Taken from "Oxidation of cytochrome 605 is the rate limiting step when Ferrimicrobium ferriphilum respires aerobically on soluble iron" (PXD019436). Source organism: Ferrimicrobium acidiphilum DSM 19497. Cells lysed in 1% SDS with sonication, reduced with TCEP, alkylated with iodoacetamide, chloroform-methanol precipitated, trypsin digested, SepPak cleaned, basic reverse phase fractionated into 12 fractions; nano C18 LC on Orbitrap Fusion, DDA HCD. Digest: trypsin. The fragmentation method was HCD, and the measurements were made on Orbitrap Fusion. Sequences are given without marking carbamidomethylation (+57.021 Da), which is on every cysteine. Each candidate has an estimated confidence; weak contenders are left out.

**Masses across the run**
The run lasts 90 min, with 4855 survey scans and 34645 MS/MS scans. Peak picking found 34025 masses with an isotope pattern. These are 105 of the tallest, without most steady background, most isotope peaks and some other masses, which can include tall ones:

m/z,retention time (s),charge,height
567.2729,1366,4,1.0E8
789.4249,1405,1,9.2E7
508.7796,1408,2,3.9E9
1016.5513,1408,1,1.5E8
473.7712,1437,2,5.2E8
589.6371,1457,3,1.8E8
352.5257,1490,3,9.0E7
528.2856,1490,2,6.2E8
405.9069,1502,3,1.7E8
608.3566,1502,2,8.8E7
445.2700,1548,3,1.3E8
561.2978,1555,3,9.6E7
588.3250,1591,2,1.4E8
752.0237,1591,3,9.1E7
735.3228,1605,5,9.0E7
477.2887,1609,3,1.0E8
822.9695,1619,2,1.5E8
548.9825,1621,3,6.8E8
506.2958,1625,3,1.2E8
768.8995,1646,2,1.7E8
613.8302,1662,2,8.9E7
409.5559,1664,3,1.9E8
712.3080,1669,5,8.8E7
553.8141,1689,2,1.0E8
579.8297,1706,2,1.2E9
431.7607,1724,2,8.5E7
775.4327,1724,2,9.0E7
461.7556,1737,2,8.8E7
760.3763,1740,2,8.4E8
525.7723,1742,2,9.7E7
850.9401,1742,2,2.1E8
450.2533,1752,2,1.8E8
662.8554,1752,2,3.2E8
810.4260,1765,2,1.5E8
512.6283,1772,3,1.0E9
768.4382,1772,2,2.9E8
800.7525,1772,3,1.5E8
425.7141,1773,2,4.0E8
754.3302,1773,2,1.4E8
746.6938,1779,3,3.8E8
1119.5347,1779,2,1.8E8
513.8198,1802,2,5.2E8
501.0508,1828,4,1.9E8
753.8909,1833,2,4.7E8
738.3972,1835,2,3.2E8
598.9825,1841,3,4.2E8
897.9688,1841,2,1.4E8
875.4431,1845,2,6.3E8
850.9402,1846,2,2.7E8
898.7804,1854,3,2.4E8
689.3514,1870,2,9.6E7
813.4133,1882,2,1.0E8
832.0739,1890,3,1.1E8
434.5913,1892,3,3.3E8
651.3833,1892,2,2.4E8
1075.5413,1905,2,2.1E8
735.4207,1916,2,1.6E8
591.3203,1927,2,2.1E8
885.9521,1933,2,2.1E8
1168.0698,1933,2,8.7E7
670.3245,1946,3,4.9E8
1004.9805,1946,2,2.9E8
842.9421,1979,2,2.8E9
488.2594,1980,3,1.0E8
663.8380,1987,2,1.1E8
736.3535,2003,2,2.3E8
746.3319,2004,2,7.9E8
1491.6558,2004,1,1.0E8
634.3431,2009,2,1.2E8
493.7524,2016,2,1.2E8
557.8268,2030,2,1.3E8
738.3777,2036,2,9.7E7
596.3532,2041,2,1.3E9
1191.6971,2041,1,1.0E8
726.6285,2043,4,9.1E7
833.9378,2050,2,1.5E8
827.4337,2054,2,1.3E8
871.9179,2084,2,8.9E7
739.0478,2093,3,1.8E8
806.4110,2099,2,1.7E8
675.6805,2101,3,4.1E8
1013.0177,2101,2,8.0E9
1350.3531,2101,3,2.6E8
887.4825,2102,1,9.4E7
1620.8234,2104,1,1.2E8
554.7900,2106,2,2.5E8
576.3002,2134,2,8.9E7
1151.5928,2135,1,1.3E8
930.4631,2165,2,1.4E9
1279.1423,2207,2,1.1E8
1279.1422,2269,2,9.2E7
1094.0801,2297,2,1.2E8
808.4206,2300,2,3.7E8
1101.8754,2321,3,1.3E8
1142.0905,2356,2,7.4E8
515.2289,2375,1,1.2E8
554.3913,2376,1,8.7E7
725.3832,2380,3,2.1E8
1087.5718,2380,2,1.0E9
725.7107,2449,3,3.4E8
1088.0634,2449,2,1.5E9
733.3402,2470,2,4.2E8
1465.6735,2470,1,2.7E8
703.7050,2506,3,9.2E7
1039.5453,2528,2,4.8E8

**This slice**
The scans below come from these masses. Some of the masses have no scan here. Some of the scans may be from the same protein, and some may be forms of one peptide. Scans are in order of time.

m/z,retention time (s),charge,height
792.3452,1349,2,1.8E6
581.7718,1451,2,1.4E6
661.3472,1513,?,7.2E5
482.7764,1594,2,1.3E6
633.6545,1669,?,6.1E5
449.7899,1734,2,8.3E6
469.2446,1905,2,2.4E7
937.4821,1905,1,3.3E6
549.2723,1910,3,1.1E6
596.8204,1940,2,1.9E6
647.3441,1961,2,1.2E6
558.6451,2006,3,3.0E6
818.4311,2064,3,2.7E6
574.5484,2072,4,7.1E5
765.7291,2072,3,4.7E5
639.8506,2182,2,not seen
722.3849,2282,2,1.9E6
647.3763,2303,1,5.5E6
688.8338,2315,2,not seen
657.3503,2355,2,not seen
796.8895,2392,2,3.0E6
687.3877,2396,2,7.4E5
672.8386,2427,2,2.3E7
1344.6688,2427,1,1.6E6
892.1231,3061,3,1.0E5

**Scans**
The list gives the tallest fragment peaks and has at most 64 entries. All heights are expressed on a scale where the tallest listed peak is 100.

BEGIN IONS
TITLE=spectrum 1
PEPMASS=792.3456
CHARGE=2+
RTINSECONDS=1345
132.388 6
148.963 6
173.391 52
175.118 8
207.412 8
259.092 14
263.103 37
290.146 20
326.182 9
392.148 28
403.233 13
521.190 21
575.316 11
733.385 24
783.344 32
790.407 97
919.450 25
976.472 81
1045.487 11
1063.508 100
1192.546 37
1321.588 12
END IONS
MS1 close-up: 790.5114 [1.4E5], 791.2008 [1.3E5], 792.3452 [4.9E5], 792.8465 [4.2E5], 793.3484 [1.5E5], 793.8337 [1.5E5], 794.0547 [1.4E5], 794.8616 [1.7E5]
Sequence: FDEESGEGGTTAIDR 99%
From: General stress protein 16O (yocK, A0A0D8FU18)
Fragment matches: 1063.508 (y11), 790.407 (y8), 976.472 (y10), 263.103 (b2), 1192.546 (y12), 783.344 (precursor-H2O++), 392.148 (b3), 919.450 (y9), 733.385 (y7), 521.190 (b4), 290.146 (y2), 259.092 (internal EE), 403.233 (y3), 1321.588 (y13), 575.316 (y5), 1045.487 (y11-H2O), 175.118 (y1)

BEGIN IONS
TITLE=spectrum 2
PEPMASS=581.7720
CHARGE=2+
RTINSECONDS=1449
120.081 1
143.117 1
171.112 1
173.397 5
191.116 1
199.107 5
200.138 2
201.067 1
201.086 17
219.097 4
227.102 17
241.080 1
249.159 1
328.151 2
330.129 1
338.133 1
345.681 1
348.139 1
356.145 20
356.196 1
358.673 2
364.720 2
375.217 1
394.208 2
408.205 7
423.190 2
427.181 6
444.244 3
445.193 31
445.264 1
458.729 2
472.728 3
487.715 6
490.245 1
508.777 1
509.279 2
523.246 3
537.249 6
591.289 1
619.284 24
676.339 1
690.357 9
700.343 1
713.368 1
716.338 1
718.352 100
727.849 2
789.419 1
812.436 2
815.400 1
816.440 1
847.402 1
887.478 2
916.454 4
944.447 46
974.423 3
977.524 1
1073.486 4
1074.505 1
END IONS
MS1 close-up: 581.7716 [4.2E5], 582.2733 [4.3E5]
Sequence: AFRDEVPEEA 90% / ARFDEVPEEA 5%
From: Pyruvate dehydrogenase E1 component subunit beta (pdhB, A0A0D8FUC0)
Fragment matches under the best match: 718.352 (b6), 944.447 (b8), 445.193 (y4), 619.284 (b5), 356.145 (internal PEE), 201.086 (y2-H2O), 227.102 (internal PE), 690.357 (a6), 408.205 (b7++), 427.181 (y4-H2O), 537.249 (b9++), 199.107 (internal PE-CO), 916.454 (a8), 1073.486 (b9), 219.097 (y2), 472.728 (b8++), 591.289 (a5), 338.133 (internal PEE-H2O), 330.129 (y3-H2O), 700.343 (b6-H2O), 120.081 (imm F), 348.139 (y3), 815.400 (b7), 375.217 (b3), 191.116 (a2), 490.245 (b4)

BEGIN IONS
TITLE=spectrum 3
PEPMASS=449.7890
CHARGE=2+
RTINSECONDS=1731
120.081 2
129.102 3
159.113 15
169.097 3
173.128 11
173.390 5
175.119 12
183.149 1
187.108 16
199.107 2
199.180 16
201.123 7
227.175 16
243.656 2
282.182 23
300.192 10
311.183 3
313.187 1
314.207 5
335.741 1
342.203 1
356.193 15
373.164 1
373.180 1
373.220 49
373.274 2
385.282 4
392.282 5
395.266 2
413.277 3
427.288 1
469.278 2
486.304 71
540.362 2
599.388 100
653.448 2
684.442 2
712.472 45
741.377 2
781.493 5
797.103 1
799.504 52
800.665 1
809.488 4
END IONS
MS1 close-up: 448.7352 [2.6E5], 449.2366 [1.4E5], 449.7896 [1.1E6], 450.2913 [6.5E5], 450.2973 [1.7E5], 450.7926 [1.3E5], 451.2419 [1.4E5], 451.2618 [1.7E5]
Sequence: VSIIIPTR 99%
From: Hyaluronan synthase (hyaD2, A0A0D8FWF3)
Fragment matches: 599.388 (y5), 486.304 (y4), 799.504 (y7), 373.220 (y3), 712.472 (y6), 282.182 (b3-H2O), 199.180 (internal II-CO), 187.108 (b2), 227.175 (internal II), 356.193 (y3-NH3), 159.113 (a2), 175.119 (y1), 173.128 (internal SI-CO), 300.192 (b3), 201.123 (internal SI), 314.207 (internal SII), 781.493 (y7-H2O), 385.282 (a4), 413.277 (b4), 169.097 (b2-H2O), 469.278 (y4-NH3), 243.656 (y4++), 199.107 (internal PT), 395.266 (b4-H2O)

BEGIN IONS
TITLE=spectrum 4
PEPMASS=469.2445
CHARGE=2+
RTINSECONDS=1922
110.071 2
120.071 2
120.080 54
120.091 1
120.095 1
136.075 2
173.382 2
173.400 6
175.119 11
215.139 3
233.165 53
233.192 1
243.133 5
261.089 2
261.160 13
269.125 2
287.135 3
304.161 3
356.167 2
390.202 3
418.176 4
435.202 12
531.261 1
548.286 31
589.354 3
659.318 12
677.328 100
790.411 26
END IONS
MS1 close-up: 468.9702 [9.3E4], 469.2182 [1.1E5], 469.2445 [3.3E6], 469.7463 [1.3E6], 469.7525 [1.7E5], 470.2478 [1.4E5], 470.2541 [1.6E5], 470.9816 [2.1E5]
Sequence: FLELMER 99%
From: Large ribosomal subunit protein uL13 (rplM, A0A0D8FX70)
Fragment matches: 677.328 (y5), 120.080 (imm F), 233.165 (a2), 548.286 (y4), 790.411 (y6), 261.160 (b2), 435.202 (y3), 659.318 (y5-H2O), 175.119 (y1), 243.133 (internal LE), 418.176 (y3-NH3), 215.139 (internal LE-CO), 304.161 (y2), 287.135 (y2-NH3), 390.202 (b3), 261.089 (internal ME), 531.261 (y4-NH3)

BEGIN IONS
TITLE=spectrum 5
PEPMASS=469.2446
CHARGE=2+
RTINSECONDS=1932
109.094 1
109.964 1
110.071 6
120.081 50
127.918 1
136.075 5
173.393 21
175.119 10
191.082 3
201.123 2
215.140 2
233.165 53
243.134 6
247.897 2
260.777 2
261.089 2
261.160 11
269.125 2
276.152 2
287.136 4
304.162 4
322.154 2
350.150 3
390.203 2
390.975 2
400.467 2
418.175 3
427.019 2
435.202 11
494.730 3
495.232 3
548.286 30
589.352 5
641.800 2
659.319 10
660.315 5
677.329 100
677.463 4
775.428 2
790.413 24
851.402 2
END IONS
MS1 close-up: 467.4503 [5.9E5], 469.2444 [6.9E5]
Same precursor as scan 4 and at about the same time. Shared peaks include that scan's b2, b3, y1, y2, y3, y4, y5 and y6.
Sequence: FLELMER 99%
From: Large ribosomal subunit protein uL13 (rplM, A0A0D8FX70)
Fragment matches: 677.329 (y5), 233.165 (a2), 120.081 (imm F), 548.286 (y4), 790.413 (y6), 435.202 (y3), 261.160 (b2), 659.319 (y5-H2O), 175.119 (y1), 243.134 (internal LE), 304.162 (y2), 287.136 (y2-NH3), 418.175 (y3-NH3), 390.203 (b3), 261.089 (internal ME), 215.140 (internal LE-CO)

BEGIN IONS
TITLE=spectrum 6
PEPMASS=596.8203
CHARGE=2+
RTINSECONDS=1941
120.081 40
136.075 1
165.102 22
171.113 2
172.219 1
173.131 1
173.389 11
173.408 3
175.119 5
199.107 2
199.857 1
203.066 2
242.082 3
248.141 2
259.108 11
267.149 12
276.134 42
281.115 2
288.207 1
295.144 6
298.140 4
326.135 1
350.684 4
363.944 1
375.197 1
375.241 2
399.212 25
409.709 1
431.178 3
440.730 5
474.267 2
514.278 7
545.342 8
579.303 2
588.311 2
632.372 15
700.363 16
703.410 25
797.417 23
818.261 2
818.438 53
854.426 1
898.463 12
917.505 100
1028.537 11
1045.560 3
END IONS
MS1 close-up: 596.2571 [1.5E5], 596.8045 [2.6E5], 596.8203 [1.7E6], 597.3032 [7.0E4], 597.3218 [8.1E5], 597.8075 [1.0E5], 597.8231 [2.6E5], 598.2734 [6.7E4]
Sequence: FQVDASGLSLR 99%
From: Inner membrane protein YccS (yccS1, A0A0D8FUV6)
Fragment matches: 917.505 (y9), 818.438 (y8), 276.134 (b2), 120.081 (imm F), 703.410 (y7), 632.372 (y6), 1028.537 (y10-NH3), 259.108 (b2-NH3), 545.342 (y5), 514.278 (y10-H2O++), 175.119 (y1), 1045.560 (y10), 588.311 (precursor-NH3++), 171.113 (internal GL), 248.141 (a2)

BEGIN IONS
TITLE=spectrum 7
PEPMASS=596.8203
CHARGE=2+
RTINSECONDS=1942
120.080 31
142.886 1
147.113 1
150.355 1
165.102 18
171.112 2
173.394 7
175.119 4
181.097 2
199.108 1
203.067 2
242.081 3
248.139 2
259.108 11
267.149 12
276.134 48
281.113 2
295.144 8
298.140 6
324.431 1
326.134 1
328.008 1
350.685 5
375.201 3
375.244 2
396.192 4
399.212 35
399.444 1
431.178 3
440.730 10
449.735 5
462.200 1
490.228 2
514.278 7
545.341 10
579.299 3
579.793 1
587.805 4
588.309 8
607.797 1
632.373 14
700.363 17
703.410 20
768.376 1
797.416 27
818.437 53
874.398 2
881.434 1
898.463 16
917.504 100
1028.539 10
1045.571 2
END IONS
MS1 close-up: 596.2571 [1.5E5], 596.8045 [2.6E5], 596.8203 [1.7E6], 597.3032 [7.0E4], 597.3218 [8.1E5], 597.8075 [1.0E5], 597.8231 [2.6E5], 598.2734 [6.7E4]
The same precursor as scan 6 and at about the same time. Shared peaks include scan 6's b2, y1, y5, y6, y7, y8, y9 and y10.
Sequence: FQVDASGLSLR 99%
From: Inner membrane protein YccS (yccS1, A0A0D8FUV6)
Fragment matches: 917.504 (y9), 818.437 (y8), 276.134 (b2), 120.080 (imm F), 703.410 (y7), 632.373 (y6), 259.108 (b2-NH3), 1028.539 (y10-NH3), 545.341 (y5), 588.309 (precursor-NH3++), 514.278 (y10-H2O++), 175.119 (y1), 375.201 (b3), 171.112 (internal GL), 1045.571 (y10), 248.139 (a2), 490.228 (b4)

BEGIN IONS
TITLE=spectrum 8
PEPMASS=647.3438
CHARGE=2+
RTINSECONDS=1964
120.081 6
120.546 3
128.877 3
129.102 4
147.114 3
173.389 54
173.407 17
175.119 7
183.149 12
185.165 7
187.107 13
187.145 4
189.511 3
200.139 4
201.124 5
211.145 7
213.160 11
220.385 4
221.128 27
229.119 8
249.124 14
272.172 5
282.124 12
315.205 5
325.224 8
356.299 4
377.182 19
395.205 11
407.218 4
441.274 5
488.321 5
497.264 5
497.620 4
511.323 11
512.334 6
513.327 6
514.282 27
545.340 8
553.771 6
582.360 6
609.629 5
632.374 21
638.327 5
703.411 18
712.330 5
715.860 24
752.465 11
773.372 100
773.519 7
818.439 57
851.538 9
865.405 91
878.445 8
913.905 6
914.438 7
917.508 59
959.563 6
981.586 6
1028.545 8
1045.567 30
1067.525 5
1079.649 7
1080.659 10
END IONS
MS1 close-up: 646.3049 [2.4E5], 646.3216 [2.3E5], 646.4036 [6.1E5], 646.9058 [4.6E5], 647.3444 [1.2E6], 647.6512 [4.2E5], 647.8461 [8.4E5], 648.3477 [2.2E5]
Relative to scan 6, this peptide measures about 101.05 Da heavier. The peaks in common include that scan's y1, y5, y6, y7, y8, y9 and y10. Shifted by that mass: that scan's b2 to 377.182 (b3 here).
Sequence: TFQVDASGLSLR 99%
From: Inner membrane protein YccS (yccS1, A0A0D8FUV6)
Fragment matches: 917.508 (y9), 818.439 (y8), 1045.567 (y10), 221.128 (a2), 514.282 (y10-H2O++), 632.374 (y6), 377.182 (b3), 703.411 (y7), 249.124 (b2), 1028.545 (y10-NH3), 545.340 (y5), 175.119 (y1), 120.081 (imm F), 488.321 (y4)

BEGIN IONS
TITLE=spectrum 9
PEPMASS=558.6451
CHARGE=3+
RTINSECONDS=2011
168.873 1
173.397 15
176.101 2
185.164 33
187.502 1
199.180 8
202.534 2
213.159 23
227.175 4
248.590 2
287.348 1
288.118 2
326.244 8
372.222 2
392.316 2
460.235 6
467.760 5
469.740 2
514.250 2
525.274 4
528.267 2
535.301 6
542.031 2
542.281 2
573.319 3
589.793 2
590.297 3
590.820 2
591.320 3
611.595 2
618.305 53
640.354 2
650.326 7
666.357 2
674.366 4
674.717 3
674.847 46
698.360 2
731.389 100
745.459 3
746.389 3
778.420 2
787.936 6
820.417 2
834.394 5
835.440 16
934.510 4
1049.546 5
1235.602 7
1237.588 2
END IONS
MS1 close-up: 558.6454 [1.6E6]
Sequence: VIILGEDVGKDGGVFR 99%
From: Pyruvate dehydrogenase E1 component subunit beta (pdhB, A0A0D8FUC0)
Fragment matches: 731.389 (y14++), 618.305 (y12++), 674.847 (y13++), 185.164 (a2), 213.159 (b2), 835.440 (y8), 326.244 (b3), 199.180 (internal II-CO), 1235.602 (y12), 650.326 (y6), 535.301 (y5), 787.936 (y15++), 467.760 (y9++), 1049.546 (y10), 525.274 (y10++), 227.175 (internal II), 934.510 (y9), 590.297 (y11++ iso1), 778.420 (y7), 589.793 (y11++)

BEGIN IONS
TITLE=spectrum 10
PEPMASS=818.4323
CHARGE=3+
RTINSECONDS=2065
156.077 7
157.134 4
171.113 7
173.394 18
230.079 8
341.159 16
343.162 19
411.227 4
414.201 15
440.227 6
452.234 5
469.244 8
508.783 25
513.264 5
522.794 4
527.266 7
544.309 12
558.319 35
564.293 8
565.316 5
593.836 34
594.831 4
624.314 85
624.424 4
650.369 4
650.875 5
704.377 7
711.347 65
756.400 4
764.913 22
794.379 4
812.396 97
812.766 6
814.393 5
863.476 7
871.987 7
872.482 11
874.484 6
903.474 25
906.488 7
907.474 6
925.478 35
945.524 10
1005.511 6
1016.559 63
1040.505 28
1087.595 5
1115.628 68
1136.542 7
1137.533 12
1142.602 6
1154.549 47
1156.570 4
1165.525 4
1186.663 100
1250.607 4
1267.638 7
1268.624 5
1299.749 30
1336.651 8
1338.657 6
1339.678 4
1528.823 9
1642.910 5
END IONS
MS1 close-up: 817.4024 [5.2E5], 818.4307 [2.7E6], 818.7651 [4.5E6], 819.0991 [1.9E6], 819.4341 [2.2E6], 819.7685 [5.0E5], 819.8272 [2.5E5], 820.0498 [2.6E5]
Sequence: AVAAGGHPIEIVAINDLTSPSVNAH 99%
From: Glyceraldehyde-3-phosphate dehydrogenase 2 (gap2, A0A0D8FX59)
Fragment matches: 1186.663 (b13), 812.396 (y8), 624.314 (y6), 1115.628 (b12), 711.347 (y7), 1016.559 (b11), 1154.549 (y11), 925.478 (y9), 558.319 (b12++), 593.836 (b13++), 1299.749 (b14), 1040.505 (y10), 903.474 (b10), 508.783 (b11++), 764.913 (b16++), 343.162 (internal IND), 341.159 (y3), 414.201 (internal AIND), 1137.533 (y11-NH3), 872.482 (b18++ iso1), 1528.823 (b16), 469.244 (internal PSVNA), 230.079 (internal ND), 564.293 (b7), 906.488 (b19-H2O++), 1267.638 (y12), 171.113 (b2), 863.476 (b18-NH3++), 1136.542 (y11-H2O), 871.987 (b18++), 156.077 (y1), 527.266 (y5), 812.766 (precursor-NH3+++), 440.227 (y4), 907.474 (y9-H2O), 1250.607 (y12-NH3), 756.400 (b16-NH3++), 794.379 (y8-H2O)

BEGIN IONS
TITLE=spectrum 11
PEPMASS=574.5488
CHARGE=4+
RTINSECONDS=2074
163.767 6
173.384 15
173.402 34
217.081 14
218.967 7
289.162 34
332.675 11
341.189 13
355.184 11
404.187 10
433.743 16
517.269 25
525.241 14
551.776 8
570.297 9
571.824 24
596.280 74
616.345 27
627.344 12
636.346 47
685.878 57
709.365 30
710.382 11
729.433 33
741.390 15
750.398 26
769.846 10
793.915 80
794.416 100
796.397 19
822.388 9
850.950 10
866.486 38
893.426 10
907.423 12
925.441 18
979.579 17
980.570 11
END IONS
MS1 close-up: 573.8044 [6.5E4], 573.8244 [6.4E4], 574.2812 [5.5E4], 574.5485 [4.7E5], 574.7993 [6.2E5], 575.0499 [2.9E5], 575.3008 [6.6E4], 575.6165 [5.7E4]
Sequence: TSHAQALSEVEYLHLVLDNR 99%
From: Hyaluronan synthase (hyaD2, A0A0D8FWF3)
Fragment matches: 794.416 (y13++ iso1), 793.915 (y13++), 596.280 (b6), 685.878 (y11++), 636.346 (y10++), 866.486 (y7), 289.162 (y2), 729.433 (y6), 709.365 (b7), 616.345 (y5), 750.398 (y12++), 517.269 (y4), 571.824 (y9++), 796.397 (b8), 925.441 (b9), 979.579 (y8), 433.743 (y7++), 741.390 (y12-H2O++), 217.081 (internal SE), 525.241 (b5), 907.423 (b9-H2O), 627.344 (y10-H2O++), 355.184 (b7++), 404.187 (y3), 570.297 (precursor-NH3++++)

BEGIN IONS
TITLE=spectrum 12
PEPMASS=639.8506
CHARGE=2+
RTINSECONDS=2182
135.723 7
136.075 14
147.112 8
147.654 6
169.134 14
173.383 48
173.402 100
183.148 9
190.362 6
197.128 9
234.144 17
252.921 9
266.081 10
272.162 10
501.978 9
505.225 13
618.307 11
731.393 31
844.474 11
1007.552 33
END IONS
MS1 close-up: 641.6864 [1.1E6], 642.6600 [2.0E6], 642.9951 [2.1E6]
Sequence: TGIYILLGDDAK 99%
From: GIY-YIG domain-containing protein (FEAC_14220, A0A0D8FUK1)
Fragment matches: 1007.552 (y9), 731.393 (y7), 136.075 (imm Y), 505.225 (y5), 844.474 (y8), 618.307 (y6), 272.162 (b3), 147.112 (y1)

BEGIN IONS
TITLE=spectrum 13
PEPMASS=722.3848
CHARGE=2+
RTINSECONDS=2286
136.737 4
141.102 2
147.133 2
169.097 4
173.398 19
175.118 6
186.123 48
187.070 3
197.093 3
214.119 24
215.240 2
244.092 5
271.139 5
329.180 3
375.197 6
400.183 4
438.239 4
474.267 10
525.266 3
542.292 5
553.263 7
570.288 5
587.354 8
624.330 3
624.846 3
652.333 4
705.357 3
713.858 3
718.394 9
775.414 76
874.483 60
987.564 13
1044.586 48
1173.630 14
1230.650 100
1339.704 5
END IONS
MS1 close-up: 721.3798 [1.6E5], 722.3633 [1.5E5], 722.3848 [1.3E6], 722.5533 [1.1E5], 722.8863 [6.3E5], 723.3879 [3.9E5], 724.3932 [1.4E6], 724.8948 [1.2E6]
Sequence: NVGEGLVGMIVAER 99%
From: DNA polymerase III subunit alpha (dnaE, A0A0D8FRC1)
Fragment matches: 1230.650 (y12), 775.414 (y7), 874.483 (y8), 1044.586 (y10), 186.123 (a2), 214.119 (b2), 1173.630 (y11), 987.564 (y9), 474.267 (y4), 718.394 (y6), 587.354 (y5), 553.263 (b6-NH3), 375.197 (y3), 175.118 (y1), 570.288 (b6), 244.092 (internal GEG), 271.139 (b3), 542.292 (a6), 652.333 (b7-NH3), 400.183 (b4), 187.070 (internal GE), 197.093 (b2-NH3)

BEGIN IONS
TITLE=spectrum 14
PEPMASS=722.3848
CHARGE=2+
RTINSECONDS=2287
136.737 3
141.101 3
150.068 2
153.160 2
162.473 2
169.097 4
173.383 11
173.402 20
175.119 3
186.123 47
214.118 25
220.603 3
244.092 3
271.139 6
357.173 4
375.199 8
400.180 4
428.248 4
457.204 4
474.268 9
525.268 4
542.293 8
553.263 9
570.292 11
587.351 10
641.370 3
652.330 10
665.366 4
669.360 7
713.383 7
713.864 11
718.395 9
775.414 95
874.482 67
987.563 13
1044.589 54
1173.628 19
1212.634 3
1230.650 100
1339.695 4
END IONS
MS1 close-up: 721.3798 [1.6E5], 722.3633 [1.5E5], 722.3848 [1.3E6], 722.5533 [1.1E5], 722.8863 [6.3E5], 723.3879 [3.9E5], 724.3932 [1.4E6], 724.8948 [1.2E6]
Same precursor as scan 13 and at about the same time. The peaks in common include that scan's y5, y6, y7, y8, y9, y10, y11 and y12.
Sequence: NVGEGLVGMIVAER 99%
From: DNA polymerase III subunit alpha (dnaE, A0A0D8FRC1)
Fragment matches: 1230.650 (y12), 775.414 (y7), 874.482 (y8), 1044.589 (y10), 186.123 (a2), 214.118 (b2), 1173.628 (y11), 987.563 (y9), 570.292 (b6), 713.864 (precursor-NH3++), 652.330 (b7-NH3), 587.351 (y5), 474.268 (y4), 718.395 (y6), 553.263 (b6-NH3), 542.293 (a6), 375.199 (y3), 713.383 (precursor-H2O++), 669.360 (b7), 271.139 (b3), 457.204 (b5), 665.366 (y13++), 400.180 (b4), 244.092 (internal GEG), 1212.634 (y12-H2O), 175.119 (y1)

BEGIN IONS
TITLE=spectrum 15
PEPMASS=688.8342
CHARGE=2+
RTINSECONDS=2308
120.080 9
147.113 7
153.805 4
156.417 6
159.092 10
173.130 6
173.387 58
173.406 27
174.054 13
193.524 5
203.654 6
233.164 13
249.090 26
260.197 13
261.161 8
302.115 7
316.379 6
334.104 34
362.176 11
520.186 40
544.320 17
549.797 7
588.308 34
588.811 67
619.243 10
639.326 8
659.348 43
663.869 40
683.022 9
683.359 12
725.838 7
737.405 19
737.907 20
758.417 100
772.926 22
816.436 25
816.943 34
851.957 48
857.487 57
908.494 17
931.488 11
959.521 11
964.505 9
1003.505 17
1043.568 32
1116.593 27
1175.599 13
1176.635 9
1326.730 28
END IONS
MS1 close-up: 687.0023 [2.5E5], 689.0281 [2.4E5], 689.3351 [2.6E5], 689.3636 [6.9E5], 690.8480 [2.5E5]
Sequence: DW[Dioxidation]WVVDAQGLR 85%
From: Large ribosomal subunit protein uL13 (rplM, A0A0D8FX70)
Fragment matches: 758.417 (y7), 857.487 (y8), 659.348 (y6), 520.186 (b3), 334.104 (b2), 1043.568 (y9), 544.320 (y5), 159.092 (imm W)

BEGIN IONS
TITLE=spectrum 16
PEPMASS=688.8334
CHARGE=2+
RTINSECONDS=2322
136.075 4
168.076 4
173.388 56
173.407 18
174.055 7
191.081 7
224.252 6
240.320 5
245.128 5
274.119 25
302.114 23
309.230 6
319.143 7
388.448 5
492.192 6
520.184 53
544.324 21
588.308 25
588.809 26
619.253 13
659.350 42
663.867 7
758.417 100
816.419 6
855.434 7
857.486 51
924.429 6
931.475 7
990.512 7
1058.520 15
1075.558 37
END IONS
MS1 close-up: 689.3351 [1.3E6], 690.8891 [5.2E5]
Same precursor as scan 15 and at about the same time. A modification may sit on another residue here, which would move the fragments between the two sites. Shared peaks include that scan's b3, y5, y6, y7 and y8.
Sequence: DWW[Dioxidation]VVDAQGLR 90%
From: Large ribosomal subunit protein uL13 (rplM, A0A0D8FX70)
Fragment matches: 758.417 (y7), 520.184 (b3), 857.486 (y8), 659.350 (y6), 1075.558 (y9), 274.119 (a2), 302.114 (b2), 544.324 (y5), 1058.520 (y9-NH3), 619.253 (b4), 492.192 (a3)

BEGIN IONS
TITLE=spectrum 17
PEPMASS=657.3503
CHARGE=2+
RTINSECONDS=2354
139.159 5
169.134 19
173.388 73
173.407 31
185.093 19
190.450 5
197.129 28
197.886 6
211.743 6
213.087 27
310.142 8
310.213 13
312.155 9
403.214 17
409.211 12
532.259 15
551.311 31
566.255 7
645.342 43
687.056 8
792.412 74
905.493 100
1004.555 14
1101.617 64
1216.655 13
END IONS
Sequence: PDPVLFLEPMR 99%
From: Pyruvate dehydrogenase E1 component subunit beta (pdhB, A0A0D8FUC0)
Fragment matches: 905.493 (y7), 792.412 (y6), 1101.617 (y9), 645.342 (y5), 551.311 (y9++), 197.129 (internal PV), 213.087 (b2), 169.134 (internal PV-CO), 185.093 (a2), 403.214 (y3), 532.259 (y4), 1004.555 (y8), 1216.655 (y10), 310.213 (internal PVL), 409.211 (b4), 312.155 (internal DPV), 310.142 (b3)

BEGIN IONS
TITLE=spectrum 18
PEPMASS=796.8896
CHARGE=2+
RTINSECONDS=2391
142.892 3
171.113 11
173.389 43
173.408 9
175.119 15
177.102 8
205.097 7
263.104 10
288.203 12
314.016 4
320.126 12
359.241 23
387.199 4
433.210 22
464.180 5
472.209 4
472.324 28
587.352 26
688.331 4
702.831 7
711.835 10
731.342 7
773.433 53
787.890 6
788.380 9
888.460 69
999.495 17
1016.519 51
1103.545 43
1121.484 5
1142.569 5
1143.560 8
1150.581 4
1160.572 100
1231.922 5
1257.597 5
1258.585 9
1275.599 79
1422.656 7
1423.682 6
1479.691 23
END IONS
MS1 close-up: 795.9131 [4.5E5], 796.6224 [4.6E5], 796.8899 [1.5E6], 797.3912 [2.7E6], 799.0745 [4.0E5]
Sequence: LGFDGSQDWDLALR 99%
From: Hyaluronan synthase (hyaD2, A0A0D8FWF3)
Fragment matches: 1160.572 (y10), 1275.599 (y11), 888.460 (y7), 773.433 (y6), 1016.519 (y8), 1103.545 (y9), 472.324 (y4), 587.352 (y5), 1479.691 (y13), 359.241 (y3), 433.210 (b4), 999.495 (y8-NH3), 175.119 (y1), 320.126 (internal GFD), 288.203 (y2), 171.113 (b2), 711.835 (y12++), 263.104 (internal FD), 788.380 (precursor-NH3++), 177.102 (internal GF-CO), 731.342 (y13-H2O++), 205.097 (internal GF), 1422.656 (y12), 702.831 (y12-H2O++), 787.890 (precursor-H2O++), 1142.569 (y10-H2O), 1257.597 (y11-H2O)

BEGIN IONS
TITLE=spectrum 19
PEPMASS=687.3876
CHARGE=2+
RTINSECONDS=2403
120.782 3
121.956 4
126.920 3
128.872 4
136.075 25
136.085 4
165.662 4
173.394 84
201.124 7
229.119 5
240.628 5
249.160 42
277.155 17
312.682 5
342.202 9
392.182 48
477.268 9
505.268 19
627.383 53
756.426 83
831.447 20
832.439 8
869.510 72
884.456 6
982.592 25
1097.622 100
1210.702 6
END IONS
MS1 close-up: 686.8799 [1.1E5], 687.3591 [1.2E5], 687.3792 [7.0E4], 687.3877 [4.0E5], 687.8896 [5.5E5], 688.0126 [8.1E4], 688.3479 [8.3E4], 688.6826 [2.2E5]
Sequence: YLDLIEPIIER 99%
From: Cobalt-precorrin-3B C(17)-methyltransferase (cbiH, A0A0D8FXZ6)
Fragment matches: 1097.622 (y9), 756.426 (y6), 869.510 (y7), 627.383 (y5), 392.182 (b3), 249.160 (a2), 982.592 (y8), 136.075 (imm Y), 505.268 (b4), 277.155 (b2), 477.268 (a4), 342.202 (internal LDL), 201.124 (internal LD-CO), 1210.702 (y10), 229.119 (internal LD)

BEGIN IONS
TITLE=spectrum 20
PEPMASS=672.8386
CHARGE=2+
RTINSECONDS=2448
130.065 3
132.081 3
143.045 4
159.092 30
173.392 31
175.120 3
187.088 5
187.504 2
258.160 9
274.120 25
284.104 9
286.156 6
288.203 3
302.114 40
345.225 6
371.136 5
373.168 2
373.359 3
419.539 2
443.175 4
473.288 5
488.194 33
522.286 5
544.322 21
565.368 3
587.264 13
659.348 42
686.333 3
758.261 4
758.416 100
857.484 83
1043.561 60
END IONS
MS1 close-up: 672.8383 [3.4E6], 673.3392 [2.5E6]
Against scan 16, the neutral mass is about 31.99 Da lighter. The peaks in common include that scan's b2, y5, y6, y7 and y8. Moved by the same mass: scan 16's b3 to 488.194, b4 to 587.264, y9 to 1043.561.
Sequence: DWWVVDAQGLR 99%
From: Large ribosomal subunit protein uL13 (rplM, A0A0D8FX70)
Fragment matches: 758.416 (y7), 857.484 (y8), 1043.561 (y9), 659.348 (y6), 302.114 (b2), 488.194 (b3), 159.092 (imm W), 274.120 (a2), 544.322 (y5), 587.264 (b4), 284.104 (b2-H2O), 258.160 (internal WV-CO), 286.156 (internal WV), 345.225 (y3), 473.288 (y4), 522.286 (y9++), 686.333 (b5), 175.120 (y1), 288.203 (y2), 373.168 (internal WW)

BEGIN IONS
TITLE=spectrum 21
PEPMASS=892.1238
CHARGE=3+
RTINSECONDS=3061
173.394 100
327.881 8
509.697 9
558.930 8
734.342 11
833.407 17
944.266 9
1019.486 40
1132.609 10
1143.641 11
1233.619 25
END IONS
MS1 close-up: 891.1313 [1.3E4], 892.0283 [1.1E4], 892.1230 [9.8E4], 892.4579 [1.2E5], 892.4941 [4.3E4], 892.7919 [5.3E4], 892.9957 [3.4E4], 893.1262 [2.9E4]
Sequence: LSIPEGTVTEIDSVTIWVMETEPK 60%
From: Hyaluronan synthase (hyaD2, A0A0D8FWF3), if the peptide is right
Fragment matches: 1019.486 (y8), 1233.619 (y10), 833.407 (y7), 734.342 (y6)

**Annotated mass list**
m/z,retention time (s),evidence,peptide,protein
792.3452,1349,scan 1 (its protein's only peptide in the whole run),FDEESGEGGTTAIDR,yocK (rests on one peptide)
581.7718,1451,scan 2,AFRDEVPEEA,pdhB
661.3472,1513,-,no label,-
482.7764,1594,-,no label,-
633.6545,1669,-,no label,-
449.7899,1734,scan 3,VSIIIPTR,hyaD2
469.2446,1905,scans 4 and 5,FLELMER,rplM
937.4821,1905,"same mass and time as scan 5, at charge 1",FLELMER,rplM
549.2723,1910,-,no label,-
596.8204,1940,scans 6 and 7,FQVDASGLSLR,yccS1
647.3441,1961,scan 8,TFQVDASGLSLR,yccS1
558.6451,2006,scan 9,VIILGEDVGKDGGVFR,pdhB
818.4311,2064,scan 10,AVAAGGHPIEIVAINDLTSPSVNAH,gap2
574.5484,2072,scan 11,TSHAQALSEVEYLHLVLDNR,hyaD2
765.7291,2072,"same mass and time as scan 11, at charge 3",TSHAQALSEVEYLHLVLDNR,hyaD2
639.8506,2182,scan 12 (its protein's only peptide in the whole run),TGIYILLGDDAK,GIY-YIG domain-containing protein (A0A0D8FUK1) (rests on one peptide)
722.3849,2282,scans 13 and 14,NVGEGLVGMIVAER,dnaE
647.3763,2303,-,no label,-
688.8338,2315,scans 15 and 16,DWW[Dioxidation]VVDAQGLR,rplM
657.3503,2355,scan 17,PDPVLFLEPMR,pdhB
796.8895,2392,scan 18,LGFDGSQDWDLALR,hyaD2
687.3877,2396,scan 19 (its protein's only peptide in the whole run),YLDLIEPIIER,cbiH (rests on one peptide)
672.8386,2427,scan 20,DWWVVDAQGLR,rplM
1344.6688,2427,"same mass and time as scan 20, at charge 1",DWWVVDAQGLR,rplM
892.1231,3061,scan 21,LSIPEGTVTEIDSVTIWVMETEPK (uncertain),"hyaD2, if the peptide is right"

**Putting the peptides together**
- Scans 2, 9 and 17: 3 peptides of Pyruvate dehydrogenase E1 component subunit beta (pdhB, A0A0D8FUC0). These scans cover residues 24-39, 165-175 and 179-188 of its 326 residues.
- Scans 3, 11 and 18: 3 peptides of Hyaluronan synthase (hyaD2, A0A0D8FWF3). These scans cover residues 18-37, 326-339 and 418-425 of its 831 residues. Scan 21 may belong here too.
- Scans 4, 5, 15, 16 and 20: 2 peptides of Large ribosomal subunit protein uL13 (rplM, A0A0D8FX70). These scans cover residues 14-24 and 89-95 of its 149 residues.
- Scans 6, 7 and 8: 2 peptides of Inner membrane protein YccS (yccS1, A0A0D8FUV6). These scans cover residues 12-23 of its 669 residues.